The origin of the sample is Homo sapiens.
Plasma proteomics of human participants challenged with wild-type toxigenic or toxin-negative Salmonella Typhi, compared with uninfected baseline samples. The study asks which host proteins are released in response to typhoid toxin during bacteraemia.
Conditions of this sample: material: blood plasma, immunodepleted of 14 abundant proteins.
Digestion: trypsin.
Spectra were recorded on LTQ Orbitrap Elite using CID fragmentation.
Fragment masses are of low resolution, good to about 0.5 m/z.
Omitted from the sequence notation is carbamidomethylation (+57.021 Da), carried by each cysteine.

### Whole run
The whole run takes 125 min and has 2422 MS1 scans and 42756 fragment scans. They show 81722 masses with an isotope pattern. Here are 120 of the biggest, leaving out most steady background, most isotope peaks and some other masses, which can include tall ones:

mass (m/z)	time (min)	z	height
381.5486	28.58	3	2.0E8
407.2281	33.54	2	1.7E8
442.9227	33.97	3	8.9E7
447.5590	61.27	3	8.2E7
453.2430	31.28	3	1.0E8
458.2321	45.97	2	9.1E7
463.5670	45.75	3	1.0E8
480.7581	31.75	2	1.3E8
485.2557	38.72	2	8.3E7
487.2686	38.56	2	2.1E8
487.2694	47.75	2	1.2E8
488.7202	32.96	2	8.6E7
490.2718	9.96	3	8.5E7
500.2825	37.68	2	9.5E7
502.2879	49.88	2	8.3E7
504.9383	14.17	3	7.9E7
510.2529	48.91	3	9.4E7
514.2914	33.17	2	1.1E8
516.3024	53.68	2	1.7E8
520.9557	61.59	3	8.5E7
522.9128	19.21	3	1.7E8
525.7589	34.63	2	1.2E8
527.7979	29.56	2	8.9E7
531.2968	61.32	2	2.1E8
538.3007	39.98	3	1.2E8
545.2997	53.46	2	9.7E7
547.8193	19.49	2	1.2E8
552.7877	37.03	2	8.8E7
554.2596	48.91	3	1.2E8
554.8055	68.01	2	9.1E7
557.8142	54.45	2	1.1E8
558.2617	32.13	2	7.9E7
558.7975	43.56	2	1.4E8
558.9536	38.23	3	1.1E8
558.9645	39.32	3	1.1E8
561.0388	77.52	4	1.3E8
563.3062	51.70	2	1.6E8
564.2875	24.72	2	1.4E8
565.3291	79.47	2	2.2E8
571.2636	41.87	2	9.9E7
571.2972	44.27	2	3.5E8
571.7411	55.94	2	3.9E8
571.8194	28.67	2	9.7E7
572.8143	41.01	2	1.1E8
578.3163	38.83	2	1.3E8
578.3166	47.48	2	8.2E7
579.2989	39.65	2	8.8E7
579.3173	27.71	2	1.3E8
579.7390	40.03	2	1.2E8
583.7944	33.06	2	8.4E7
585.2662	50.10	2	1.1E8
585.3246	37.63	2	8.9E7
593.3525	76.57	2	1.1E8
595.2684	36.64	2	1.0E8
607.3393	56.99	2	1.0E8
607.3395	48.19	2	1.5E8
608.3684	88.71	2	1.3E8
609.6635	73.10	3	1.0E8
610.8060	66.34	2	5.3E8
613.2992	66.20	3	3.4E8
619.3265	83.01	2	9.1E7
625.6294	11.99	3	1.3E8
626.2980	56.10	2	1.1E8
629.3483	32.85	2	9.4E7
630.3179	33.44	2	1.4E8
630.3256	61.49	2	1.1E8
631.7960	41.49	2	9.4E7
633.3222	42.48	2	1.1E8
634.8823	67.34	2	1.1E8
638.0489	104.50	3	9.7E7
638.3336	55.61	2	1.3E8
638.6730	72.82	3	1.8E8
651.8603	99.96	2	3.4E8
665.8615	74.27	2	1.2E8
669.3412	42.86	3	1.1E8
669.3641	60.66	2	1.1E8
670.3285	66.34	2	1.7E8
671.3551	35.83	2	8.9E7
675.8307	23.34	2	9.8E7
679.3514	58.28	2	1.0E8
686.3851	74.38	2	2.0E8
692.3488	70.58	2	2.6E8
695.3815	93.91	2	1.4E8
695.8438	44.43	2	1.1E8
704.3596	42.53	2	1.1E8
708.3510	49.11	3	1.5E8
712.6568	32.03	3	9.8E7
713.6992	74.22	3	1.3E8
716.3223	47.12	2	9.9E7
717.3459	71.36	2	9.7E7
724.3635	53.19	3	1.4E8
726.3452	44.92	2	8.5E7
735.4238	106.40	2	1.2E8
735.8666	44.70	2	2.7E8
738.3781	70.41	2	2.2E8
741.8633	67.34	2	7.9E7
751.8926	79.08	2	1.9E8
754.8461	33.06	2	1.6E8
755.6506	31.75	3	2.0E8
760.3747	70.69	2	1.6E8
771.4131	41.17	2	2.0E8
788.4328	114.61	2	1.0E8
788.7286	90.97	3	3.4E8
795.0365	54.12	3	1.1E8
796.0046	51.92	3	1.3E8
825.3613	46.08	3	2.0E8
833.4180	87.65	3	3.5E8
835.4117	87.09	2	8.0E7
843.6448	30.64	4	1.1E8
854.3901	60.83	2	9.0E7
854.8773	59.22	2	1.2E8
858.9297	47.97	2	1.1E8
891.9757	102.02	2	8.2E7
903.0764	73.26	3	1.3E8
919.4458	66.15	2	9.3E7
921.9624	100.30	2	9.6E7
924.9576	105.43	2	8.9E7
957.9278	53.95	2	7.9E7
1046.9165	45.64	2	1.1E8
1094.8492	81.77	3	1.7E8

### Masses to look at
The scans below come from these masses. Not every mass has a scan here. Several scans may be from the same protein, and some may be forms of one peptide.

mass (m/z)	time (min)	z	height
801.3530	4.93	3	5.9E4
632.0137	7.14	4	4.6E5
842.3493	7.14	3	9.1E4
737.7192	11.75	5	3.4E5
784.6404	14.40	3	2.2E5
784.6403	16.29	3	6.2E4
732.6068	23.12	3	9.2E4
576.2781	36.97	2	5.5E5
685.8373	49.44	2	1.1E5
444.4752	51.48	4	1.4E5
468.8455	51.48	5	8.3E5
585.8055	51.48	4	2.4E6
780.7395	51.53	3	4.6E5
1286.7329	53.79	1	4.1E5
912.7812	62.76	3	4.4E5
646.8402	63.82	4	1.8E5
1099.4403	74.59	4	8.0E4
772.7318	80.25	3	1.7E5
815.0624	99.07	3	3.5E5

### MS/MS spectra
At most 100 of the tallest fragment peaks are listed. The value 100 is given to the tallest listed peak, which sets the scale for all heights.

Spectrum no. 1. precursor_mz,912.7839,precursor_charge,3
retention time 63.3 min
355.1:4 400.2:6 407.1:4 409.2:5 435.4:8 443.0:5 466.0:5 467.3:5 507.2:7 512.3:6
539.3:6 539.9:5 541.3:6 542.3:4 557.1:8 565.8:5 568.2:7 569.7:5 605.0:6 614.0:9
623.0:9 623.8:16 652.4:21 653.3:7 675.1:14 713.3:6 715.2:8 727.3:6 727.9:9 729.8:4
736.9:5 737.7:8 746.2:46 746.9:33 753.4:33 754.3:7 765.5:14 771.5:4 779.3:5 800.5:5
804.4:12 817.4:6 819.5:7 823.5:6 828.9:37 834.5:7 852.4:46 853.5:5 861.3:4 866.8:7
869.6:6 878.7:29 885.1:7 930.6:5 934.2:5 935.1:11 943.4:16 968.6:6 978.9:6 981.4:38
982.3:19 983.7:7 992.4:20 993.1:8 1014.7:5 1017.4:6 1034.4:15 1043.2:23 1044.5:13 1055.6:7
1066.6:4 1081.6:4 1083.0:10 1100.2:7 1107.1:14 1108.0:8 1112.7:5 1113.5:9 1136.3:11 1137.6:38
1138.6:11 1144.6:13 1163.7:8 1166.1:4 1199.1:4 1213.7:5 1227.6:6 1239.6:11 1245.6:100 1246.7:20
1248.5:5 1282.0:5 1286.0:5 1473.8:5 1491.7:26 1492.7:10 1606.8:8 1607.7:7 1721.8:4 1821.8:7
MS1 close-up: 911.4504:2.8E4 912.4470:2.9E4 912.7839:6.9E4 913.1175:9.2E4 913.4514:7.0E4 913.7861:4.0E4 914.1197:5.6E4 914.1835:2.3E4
Peptide: [Formyl]-HRQGPVNLLSDPEQGVEVTGQYER - 0.70
Annotation:
b7++	409.2
y3	467.3
b4	507.2
b10++	565.8
b11++	623.8
y5	652.4
y5 iso1	653.3
y13++	746.2
y6	753.4
y6 iso1	754.3
b7	817.4
b15++	828.9
y7	852.4
y7 iso1	853.5
b16++	878.7
b8	930.6
b17++	943.4
y8	981.4
y8 iso1	982.3
b18++	992.4
b19-H2O++ or b19-NH3++	1034.4
b19++	1043.2
b10-H2O	1112.7
b10-NH3	1113.5
y10	1137.6
y10 iso1	1138.6
b11-H2O	1227.6
b11	1245.6
b11 iso1	1246.7
y13	1491.7
y13 iso1	1492.7
y14	1606.8
y14 iso1	1607.7

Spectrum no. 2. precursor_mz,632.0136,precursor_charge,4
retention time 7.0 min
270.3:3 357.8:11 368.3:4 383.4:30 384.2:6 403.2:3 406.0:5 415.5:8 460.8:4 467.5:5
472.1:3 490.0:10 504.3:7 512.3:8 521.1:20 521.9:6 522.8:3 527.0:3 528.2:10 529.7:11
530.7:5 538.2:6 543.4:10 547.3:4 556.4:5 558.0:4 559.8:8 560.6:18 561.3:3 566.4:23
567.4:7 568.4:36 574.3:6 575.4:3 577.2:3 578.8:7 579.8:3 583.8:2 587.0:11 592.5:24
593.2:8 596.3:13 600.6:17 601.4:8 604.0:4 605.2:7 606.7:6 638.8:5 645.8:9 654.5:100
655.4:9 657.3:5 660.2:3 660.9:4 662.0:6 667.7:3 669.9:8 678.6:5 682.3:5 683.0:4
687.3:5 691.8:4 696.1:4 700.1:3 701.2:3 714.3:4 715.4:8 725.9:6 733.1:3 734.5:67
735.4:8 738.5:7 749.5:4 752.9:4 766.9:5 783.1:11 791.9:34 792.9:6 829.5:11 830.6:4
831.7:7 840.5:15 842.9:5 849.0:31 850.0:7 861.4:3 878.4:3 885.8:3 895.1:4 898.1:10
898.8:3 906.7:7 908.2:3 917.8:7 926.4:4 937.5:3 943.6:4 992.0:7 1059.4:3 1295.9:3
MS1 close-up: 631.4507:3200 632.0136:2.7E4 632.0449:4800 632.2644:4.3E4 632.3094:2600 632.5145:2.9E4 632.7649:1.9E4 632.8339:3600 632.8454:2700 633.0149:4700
Peptide: RLLCNGDNDCGDQSDEANCRR - 0.99
Annotation:
b2	270.3
b6++	357.8
b3	383.4
b3 iso1	384.2
b7++	415.5
y12+++	490.0
y13+++	528.2
b9++	529.7
b4	543.4
y14+++	566.4
y9++	568.4
y11++	654.5
b5	657.3
b6	714.3
y12++	734.5
y13-H2O++	783.1
y13++	791.9
b7	829.5
b7 iso1	830.6
y14++	849.0
b8	943.6
y17++	992.0

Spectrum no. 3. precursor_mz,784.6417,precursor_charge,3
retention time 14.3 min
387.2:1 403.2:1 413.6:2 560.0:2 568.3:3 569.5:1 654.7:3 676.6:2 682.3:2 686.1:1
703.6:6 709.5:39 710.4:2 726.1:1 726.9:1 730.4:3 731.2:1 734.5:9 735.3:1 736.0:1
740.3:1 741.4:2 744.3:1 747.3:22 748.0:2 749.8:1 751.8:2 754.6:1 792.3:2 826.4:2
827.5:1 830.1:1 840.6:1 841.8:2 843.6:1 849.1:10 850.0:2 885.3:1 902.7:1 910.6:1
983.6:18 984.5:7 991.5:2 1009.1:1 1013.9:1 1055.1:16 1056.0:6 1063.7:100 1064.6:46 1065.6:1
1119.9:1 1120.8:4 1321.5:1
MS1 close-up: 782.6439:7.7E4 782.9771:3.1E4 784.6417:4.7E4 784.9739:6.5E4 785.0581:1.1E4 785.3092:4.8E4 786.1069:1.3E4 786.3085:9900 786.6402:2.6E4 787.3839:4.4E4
Peptide: LLCN[Ammonia-loss]GDNDCGDQSDEANCRR - 0.25; else LLCNGDN[Ammonia-loss]DCGDQSDEANCRR - 0.15
The site of the modification is ambiguous.
Annotation (best match):
y9++	568.3
y11++	654.7
y18+++	709.5
y12++	734.5
y19+++	747.3
y14++	849.1
y17++	983.6
y18++	1063.7

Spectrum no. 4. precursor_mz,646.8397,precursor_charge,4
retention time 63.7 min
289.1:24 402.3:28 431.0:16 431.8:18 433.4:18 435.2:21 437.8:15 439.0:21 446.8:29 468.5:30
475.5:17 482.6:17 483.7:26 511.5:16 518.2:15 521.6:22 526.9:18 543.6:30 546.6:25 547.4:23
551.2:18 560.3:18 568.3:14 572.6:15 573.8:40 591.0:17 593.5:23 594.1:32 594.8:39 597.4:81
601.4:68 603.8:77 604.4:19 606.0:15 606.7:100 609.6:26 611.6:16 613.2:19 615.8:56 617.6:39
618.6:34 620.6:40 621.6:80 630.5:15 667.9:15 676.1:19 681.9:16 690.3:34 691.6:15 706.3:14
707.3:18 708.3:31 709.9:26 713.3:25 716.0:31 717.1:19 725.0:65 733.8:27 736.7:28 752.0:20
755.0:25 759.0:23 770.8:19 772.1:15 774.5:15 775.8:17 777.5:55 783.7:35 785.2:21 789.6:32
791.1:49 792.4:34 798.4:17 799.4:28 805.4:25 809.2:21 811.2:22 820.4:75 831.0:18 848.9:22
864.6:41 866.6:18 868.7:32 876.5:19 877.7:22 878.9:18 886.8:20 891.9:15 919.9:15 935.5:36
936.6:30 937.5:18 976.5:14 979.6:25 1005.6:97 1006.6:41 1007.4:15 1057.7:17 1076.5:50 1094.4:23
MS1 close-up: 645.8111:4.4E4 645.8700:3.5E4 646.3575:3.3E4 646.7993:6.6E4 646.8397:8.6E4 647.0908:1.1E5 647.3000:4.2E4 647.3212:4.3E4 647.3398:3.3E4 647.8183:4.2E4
Peptide: [Formyl]-EKIAVIGHSFGGATVIQTLSEDQR - 0.50
Annotation:
b8++	439.0
b8	876.5
y8	976.5

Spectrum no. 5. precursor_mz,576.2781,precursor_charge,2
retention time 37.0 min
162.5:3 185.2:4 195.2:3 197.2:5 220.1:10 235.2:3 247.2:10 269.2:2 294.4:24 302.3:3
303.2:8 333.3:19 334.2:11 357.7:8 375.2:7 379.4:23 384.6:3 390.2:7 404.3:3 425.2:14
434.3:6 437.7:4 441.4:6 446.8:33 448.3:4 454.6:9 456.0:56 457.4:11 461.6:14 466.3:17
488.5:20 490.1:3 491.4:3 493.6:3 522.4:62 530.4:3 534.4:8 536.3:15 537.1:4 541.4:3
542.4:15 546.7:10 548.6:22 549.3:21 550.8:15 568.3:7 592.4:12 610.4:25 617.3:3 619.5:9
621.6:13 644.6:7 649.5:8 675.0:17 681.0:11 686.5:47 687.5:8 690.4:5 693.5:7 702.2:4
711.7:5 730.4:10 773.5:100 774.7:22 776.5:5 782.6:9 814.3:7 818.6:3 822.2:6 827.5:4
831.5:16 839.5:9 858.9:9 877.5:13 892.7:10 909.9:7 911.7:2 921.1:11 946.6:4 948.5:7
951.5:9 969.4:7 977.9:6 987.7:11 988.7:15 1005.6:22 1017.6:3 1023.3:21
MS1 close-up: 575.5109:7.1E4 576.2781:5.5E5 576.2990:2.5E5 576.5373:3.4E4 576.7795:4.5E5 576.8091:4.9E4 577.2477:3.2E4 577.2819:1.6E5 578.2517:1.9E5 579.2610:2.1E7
Peptide: [Formyl]-NVHSGSTFFK - 0.85
Annotation:
y2	294.4
b3	379.4
y3	441.4
y8-H2O++	446.8
b4-H2O	448.3
y8++	456.0
b4	466.3
y4	542.4
b6-H2O	592.4
b6	610.4
y6	686.5
y6 iso1	687.5
b7-H2O	693.5
y7	773.5
y7 iso1	774.7
b9	1005.6

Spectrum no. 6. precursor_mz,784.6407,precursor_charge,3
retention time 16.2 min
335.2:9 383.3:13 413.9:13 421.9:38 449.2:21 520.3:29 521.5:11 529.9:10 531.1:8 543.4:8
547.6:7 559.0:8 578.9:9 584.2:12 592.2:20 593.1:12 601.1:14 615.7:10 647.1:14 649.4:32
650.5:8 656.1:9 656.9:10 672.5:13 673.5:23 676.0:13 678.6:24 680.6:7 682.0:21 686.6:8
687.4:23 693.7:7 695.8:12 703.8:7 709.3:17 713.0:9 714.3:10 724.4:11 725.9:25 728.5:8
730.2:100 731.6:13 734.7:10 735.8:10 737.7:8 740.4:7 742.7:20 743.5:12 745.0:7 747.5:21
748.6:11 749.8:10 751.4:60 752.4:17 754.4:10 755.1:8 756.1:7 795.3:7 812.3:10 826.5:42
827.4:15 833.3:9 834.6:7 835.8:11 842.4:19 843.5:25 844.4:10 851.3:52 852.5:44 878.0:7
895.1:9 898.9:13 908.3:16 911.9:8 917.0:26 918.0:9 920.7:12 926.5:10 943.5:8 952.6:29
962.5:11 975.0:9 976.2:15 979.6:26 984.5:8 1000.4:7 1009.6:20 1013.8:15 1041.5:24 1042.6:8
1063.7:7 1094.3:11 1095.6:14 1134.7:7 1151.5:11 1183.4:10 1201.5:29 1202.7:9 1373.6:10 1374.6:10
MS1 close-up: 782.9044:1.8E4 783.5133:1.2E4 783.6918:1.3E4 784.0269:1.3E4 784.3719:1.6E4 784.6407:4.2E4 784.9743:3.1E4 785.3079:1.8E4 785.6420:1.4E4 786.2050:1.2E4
Peptide: none found

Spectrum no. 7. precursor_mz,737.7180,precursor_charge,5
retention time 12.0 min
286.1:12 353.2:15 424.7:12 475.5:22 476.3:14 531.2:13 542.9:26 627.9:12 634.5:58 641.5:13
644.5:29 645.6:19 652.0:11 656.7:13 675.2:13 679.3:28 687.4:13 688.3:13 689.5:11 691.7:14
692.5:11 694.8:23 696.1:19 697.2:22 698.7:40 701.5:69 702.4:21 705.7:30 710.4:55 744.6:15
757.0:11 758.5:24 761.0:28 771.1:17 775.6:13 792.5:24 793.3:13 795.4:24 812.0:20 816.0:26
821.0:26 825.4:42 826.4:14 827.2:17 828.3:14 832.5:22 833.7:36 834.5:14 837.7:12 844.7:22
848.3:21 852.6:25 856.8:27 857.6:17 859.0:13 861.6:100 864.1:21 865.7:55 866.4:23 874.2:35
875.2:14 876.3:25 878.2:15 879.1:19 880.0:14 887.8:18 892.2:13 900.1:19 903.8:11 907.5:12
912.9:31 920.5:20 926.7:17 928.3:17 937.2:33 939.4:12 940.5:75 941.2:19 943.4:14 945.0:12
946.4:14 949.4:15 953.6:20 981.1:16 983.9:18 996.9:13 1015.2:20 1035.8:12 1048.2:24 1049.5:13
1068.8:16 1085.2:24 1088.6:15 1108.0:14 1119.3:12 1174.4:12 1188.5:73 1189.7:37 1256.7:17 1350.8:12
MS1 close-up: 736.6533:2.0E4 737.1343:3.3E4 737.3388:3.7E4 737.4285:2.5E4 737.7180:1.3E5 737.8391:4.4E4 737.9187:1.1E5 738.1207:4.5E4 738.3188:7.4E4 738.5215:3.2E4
Peptide: SHQSSYGQHGSGSSQSSGYGQHGSSSGQTFGFGQHR selected as M+1 - 0.80
Annotation:
b3	353.2
y6	701.5
y6 iso1	702.4
b15++	758.5
y7	848.3
b18++	874.2
y28+++	937.2
y8	949.4
b20++	983.9
b21++	1048.2
y21++	1085.2
b24++	1188.5

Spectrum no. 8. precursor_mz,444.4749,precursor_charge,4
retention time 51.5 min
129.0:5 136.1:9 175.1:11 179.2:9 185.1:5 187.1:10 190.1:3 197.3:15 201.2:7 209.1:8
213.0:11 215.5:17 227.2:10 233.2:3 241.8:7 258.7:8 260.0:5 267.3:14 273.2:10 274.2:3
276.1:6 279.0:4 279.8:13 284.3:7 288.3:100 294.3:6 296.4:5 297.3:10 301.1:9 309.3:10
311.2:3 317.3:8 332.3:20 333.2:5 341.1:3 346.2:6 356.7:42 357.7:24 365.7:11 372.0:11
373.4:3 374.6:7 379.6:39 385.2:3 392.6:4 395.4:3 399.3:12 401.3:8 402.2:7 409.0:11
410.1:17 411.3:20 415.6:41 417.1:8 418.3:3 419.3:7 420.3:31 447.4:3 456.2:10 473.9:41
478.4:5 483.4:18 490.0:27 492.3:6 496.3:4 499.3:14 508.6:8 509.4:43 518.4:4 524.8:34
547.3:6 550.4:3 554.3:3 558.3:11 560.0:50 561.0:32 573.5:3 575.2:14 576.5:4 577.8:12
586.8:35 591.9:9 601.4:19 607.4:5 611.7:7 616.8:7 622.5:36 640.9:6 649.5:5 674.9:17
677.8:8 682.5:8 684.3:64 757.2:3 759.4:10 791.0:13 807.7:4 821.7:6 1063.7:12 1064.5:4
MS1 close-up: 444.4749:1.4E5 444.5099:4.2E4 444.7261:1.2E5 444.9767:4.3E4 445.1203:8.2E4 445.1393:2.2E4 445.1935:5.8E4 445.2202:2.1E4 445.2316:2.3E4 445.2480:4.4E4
Peptide: PPDVPDHAAYHPFRR - 0.99
Annotation:
immonium Y	136.1
y1	175.1
y4++	288.3
y5++	356.7
b7++	379.6
b4	409.0
b8++	415.6
y7++	473.9
y3	478.4
y8++	509.4
y4-NH3	558.3
y14+++	560.0
y4	575.2
y9++	577.8
b11-H2O++	591.9
b12++	649.5
y11++	684.3
y13++	791.0
b10	1063.7
b10 iso1	1064.5

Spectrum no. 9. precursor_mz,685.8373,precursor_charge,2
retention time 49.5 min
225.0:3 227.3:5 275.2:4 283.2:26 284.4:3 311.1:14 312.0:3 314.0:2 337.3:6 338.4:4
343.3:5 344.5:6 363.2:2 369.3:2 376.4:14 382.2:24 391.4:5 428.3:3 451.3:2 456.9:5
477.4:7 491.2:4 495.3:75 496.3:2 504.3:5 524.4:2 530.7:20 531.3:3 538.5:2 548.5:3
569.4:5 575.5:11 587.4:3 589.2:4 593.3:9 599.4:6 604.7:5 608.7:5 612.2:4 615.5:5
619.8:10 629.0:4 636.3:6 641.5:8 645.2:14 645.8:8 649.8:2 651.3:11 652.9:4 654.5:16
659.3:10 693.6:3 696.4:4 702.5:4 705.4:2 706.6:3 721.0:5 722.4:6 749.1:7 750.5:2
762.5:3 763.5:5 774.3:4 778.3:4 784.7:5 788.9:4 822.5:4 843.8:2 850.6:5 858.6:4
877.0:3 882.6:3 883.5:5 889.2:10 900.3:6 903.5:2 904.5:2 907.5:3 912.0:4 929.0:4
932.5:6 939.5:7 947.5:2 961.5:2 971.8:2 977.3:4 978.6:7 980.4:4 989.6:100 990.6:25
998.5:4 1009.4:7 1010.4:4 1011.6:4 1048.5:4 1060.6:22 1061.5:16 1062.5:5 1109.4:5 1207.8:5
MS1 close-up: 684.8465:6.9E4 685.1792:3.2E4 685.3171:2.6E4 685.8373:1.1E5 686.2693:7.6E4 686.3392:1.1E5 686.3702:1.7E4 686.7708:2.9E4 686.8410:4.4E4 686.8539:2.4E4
Peptide: YFAPEGLTTM[Oxidation]PK - 0.98
Annotation:
a2	283.2
b2	311.1
b3	382.2
a4	451.3
y9++	495.3
y10++	530.7
y5	593.3
y7	763.5
b9	980.4
y9	989.6
y9 iso1	990.6
y10	1060.6
y10 iso1	1061.5
b10-H2O	1109.4

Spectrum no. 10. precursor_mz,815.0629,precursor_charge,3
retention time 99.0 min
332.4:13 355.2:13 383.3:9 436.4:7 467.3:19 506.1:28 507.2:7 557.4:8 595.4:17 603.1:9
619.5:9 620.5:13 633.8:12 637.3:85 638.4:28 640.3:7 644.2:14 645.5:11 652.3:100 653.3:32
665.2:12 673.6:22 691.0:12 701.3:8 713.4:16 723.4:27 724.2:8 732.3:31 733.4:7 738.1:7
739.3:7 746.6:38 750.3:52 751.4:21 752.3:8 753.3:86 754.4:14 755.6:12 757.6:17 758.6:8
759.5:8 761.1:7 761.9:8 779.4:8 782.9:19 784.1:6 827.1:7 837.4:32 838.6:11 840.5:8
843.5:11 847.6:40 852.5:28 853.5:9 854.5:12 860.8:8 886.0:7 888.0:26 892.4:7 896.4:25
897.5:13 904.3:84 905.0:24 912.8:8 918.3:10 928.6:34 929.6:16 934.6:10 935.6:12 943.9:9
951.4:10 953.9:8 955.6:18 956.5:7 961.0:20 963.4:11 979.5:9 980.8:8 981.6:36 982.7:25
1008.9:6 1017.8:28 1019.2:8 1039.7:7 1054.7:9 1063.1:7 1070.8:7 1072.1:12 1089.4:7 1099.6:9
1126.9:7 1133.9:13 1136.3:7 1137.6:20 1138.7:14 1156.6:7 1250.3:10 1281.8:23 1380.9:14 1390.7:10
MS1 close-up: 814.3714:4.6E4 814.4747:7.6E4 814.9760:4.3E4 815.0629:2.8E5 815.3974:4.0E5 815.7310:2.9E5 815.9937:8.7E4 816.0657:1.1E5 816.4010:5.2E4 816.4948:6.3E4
Peptide: [Formyl]-QGPVNLLSDPEQGVEVTGQYER - 0.75
Annotation:
y3	467.3
y4	595.4
b6	637.3
b6 iso1	638.4
y5	652.3
y5 iso1	653.3
b14++	732.3
y13++	746.6
b7	750.3
b7 iso1	751.4
y6	753.3
y6 iso1	754.4
b8	837.4
b8 iso1	838.6
y15++	847.6
y7	852.5
y7 iso1	853.5
b17++	896.4
y16++	904.3
b9-NH3	935.6
y8-H2O	963.4
y8	981.6
y8 iso1	982.7
y18++	1017.8
b20++	1070.8
y10	1137.6
y10 iso1	1138.7

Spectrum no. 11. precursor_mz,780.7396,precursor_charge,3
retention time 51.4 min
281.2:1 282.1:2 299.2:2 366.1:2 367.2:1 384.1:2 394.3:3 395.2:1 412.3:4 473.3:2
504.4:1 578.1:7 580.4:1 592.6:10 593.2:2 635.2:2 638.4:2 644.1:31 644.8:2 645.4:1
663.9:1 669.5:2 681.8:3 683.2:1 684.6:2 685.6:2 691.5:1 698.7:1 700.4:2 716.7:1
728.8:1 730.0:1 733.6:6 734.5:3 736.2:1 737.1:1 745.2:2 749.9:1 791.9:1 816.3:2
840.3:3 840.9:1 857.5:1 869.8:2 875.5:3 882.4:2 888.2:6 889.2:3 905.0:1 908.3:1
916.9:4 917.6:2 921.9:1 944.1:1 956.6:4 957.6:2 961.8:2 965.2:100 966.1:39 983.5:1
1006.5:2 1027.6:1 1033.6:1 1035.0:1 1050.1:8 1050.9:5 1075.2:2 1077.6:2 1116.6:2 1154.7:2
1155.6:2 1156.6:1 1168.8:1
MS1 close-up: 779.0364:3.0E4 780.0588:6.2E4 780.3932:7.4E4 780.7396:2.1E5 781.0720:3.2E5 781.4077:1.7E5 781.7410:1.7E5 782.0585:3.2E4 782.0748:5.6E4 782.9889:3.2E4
Peptide: QLGLPGPPDVPDHAAYHPFRR - 0.99
Annotation:
b3	299.2
b4-H2O	394.3
b4-H2O iso1	395.2
b4	412.3
y9++	578.1
y15+++	592.6
y17+++	644.1
y15++	888.2
y16++	916.9
y17++	965.2
y19++	1050.1

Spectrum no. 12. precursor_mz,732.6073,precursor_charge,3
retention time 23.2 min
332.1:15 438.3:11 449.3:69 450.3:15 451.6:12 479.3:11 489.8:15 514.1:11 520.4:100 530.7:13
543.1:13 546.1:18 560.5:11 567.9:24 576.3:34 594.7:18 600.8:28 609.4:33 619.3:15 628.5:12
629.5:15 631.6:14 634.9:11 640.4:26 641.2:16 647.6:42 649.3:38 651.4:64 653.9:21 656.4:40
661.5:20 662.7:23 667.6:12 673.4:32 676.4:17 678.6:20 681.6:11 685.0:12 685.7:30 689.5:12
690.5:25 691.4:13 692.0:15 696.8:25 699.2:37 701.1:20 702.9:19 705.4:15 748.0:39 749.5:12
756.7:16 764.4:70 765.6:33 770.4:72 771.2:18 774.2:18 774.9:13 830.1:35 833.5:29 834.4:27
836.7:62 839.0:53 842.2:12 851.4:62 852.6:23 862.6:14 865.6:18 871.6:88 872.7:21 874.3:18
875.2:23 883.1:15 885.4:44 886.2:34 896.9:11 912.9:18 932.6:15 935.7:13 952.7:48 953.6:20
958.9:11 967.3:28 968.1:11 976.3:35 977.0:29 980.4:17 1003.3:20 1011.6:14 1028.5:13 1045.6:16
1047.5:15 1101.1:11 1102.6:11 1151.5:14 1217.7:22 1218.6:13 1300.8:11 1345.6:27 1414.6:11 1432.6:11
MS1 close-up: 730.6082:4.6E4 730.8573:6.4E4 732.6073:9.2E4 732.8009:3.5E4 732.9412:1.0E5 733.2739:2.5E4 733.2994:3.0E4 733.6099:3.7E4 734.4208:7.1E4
Peptide: LLCN[Ammonia-loss]GDNDCGDQSDEANCR - 0.35; else LLCNGDN[Ammonia-loss]DCGDQSDEANCR - 0.35
The site of the modification is ambiguous.
Annotation (best match):
y3	449.3
y3 iso1	450.3
y4	520.4
y10++	576.3
b11++	609.4
y5	649.3
b6 or y11++	656.4
b12++	673.4
y6	764.4
y6 iso1	765.6
b7	770.4
b15-H2O++	830.1
b15++	839.0
y7	851.4
y7 iso1	852.6
b16++	874.3
b8	885.4
b18++	1011.6
y10	1151.5
b12	1345.6
b13-H2O	1414.6
b13	1432.6

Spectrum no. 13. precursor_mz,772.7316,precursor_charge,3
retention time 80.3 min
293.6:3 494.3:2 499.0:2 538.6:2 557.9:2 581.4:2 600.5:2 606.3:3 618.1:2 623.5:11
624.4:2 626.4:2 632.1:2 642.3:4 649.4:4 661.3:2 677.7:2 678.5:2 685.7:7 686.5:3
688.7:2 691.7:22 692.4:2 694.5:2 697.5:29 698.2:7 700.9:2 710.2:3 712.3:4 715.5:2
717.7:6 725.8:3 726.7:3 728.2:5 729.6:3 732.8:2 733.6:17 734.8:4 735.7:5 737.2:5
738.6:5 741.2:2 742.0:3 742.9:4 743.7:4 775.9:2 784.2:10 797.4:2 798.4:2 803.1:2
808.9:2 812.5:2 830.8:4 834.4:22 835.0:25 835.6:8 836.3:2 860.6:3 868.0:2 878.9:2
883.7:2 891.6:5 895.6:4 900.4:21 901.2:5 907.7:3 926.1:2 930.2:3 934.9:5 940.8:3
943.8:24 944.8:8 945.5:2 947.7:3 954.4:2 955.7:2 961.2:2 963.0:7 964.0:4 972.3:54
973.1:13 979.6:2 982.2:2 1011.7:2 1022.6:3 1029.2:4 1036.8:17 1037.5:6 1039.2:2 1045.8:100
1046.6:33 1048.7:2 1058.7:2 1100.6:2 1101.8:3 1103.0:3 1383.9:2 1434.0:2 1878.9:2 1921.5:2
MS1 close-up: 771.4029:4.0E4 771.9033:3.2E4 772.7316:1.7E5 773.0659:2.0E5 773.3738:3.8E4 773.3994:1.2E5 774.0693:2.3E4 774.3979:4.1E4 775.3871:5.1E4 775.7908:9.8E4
Peptide: LLFGSMTTPANWNSPLRPGEK - 0.99
Annotation:
y17-H2O+++	623.5
y19-H2O+++	691.7
y19+++	697.5
y13++	733.6
y14++	784.2
y15++	834.4
y16++	900.4
y17++ or b17++	943.8
y18++	972.3
y9-H2O	979.6
y19-H2O++	1036.8
y19++	1045.8

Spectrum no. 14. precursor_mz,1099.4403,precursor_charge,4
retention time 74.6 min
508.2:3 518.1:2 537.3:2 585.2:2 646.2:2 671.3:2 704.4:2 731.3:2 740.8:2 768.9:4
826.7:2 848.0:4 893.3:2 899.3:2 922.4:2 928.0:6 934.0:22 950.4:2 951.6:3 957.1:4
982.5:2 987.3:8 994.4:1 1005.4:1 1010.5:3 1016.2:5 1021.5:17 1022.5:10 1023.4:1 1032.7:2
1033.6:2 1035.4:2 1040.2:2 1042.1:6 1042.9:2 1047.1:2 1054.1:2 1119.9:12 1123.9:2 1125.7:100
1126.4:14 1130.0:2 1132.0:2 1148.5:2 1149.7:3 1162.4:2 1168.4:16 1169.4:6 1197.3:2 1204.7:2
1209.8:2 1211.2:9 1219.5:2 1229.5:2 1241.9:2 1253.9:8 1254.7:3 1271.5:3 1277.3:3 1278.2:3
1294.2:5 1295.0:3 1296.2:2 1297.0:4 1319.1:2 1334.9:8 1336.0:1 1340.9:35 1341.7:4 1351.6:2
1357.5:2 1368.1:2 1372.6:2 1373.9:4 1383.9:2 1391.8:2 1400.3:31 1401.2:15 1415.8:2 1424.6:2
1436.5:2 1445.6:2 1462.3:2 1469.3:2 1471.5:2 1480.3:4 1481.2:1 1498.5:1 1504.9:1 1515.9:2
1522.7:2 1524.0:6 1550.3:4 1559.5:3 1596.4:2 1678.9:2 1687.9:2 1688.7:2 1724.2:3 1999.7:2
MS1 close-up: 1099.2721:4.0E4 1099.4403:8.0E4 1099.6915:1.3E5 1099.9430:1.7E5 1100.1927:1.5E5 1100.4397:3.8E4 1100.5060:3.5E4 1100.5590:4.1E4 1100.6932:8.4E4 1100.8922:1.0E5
Peptide: LYVPYEQGAPCASCPDNCDDGLCTN[Deamidated]GCKYEDLYSNCK - 0.98
Annotation:
y4	508.2
y12++	768.9
b7	893.3
y23+++	934.0
b8	950.4
y15++	957.1
y25+++	1016.2
b9	1021.5
b9 iso1	1022.5
y28-NH3+++ or y28-H2O+++	1119.9
y28+++	1125.7
y30+++	1168.4
y31+++	1211.2
y32+++	1253.9
y21++	1294.2
y34-H2O+++ or y34-NH3+++	1334.9
y34+++	1340.9
y23++	1400.3
y24++	1480.3

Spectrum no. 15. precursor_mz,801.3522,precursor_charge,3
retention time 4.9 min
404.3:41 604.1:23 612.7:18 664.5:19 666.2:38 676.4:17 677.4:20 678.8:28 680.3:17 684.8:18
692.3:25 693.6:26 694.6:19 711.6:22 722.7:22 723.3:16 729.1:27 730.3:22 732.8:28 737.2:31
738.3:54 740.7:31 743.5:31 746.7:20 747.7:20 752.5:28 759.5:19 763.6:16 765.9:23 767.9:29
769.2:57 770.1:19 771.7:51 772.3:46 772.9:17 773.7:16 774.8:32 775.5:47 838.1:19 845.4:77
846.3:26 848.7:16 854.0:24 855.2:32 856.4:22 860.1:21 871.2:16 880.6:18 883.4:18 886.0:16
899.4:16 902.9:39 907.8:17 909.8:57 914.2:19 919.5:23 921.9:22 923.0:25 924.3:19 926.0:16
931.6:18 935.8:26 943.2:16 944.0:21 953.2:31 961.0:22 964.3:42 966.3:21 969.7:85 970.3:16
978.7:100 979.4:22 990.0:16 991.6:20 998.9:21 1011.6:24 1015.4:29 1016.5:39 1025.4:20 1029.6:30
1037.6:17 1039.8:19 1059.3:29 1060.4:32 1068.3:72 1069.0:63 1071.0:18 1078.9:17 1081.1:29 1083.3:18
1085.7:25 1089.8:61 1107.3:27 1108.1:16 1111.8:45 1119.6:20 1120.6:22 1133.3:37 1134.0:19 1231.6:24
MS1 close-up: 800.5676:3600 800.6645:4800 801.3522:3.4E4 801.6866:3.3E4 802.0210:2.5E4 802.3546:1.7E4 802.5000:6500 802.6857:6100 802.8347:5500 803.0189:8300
Peptide: HSSWSEGEEHGYSSGHSR[Deamidated]GTVK - 0.80
Annotation:
y4	404.3
b13++	737.2
y16++	845.4
y17++	909.8
y18++	953.2
y10	1016.5
y20++	1089.8
y21++	1133.3

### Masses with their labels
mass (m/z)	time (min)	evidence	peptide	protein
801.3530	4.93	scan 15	HSSWSEGEEHGYSSGHSR[Deamidated]GTVK (uncertain)	FLG2, a contaminant, if the peptide is right
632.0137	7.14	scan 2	RLLCNGDNDCGDQSDEANCRR	C8B
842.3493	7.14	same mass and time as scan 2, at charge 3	RLLCNGDNDCGDQSDEANCRR	C8B
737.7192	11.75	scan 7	SHQSSYGQHGSGSSQSSGYGQHGSSSGQTFGFGQHR selected as M+1 (uncertain)	FLG2, a contaminant, if the peptide is right
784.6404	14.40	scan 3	LLCN[Ammonia-loss]GDNDCGDQSDEANCRR (only a guess)	C8B, if the peptide is right
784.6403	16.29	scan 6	no label	-
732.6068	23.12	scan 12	LLCN[Ammonia-loss]GDNDCGDQSDEANCR (only a guess)	C8B, if the peptide is right
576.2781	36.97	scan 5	[Formyl]-NVHSGSTFFK	ITIH4
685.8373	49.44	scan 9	YFAPEGLTTM[Oxidation]PK	ITIH4
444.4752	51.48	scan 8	PPDVPDHAAYHPFRR	ITIH4
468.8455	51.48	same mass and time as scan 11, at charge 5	QLGLPGPPDVPDHAAYHPFRR	ITIH4
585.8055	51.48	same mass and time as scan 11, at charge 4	QLGLPGPPDVPDHAAYHPFRR	ITIH4
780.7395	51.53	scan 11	QLGLPGPPDVPDHAAYHPFRR	ITIH4
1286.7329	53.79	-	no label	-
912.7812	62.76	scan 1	[Formyl]-HRQGPVNLLSDPEQGVEVTGQYER (uncertain)	ITIH4, if the peptide is right
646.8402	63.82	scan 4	[Formyl]-EKIAVIGHSFGGATVIQTLSEDQR (uncertain)	PLA2G7, if the peptide is right
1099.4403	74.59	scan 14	LYVPYEQGAPCASCPDNCDDGLCTN[Deamidated]GCKYEDLYSNCK	CRISP3
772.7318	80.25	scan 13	LLFGSMTTPANWNSPLRPGEK	PLA2G7
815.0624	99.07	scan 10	[Formyl]-QGPVNLLSDPEQGVEVTGQYER (uncertain)	ITIH4, if the peptide is right

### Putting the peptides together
- Scans 5, 8, 9 and 11: 4 peptides of Inter-alpha-trypsin inhibitor heavy chain H4 (ITIH4, Q14624). These scans cover residues 262-273, 617-626 and 669-689 of its 930 residues. Scans 1 and 10 may belong here too.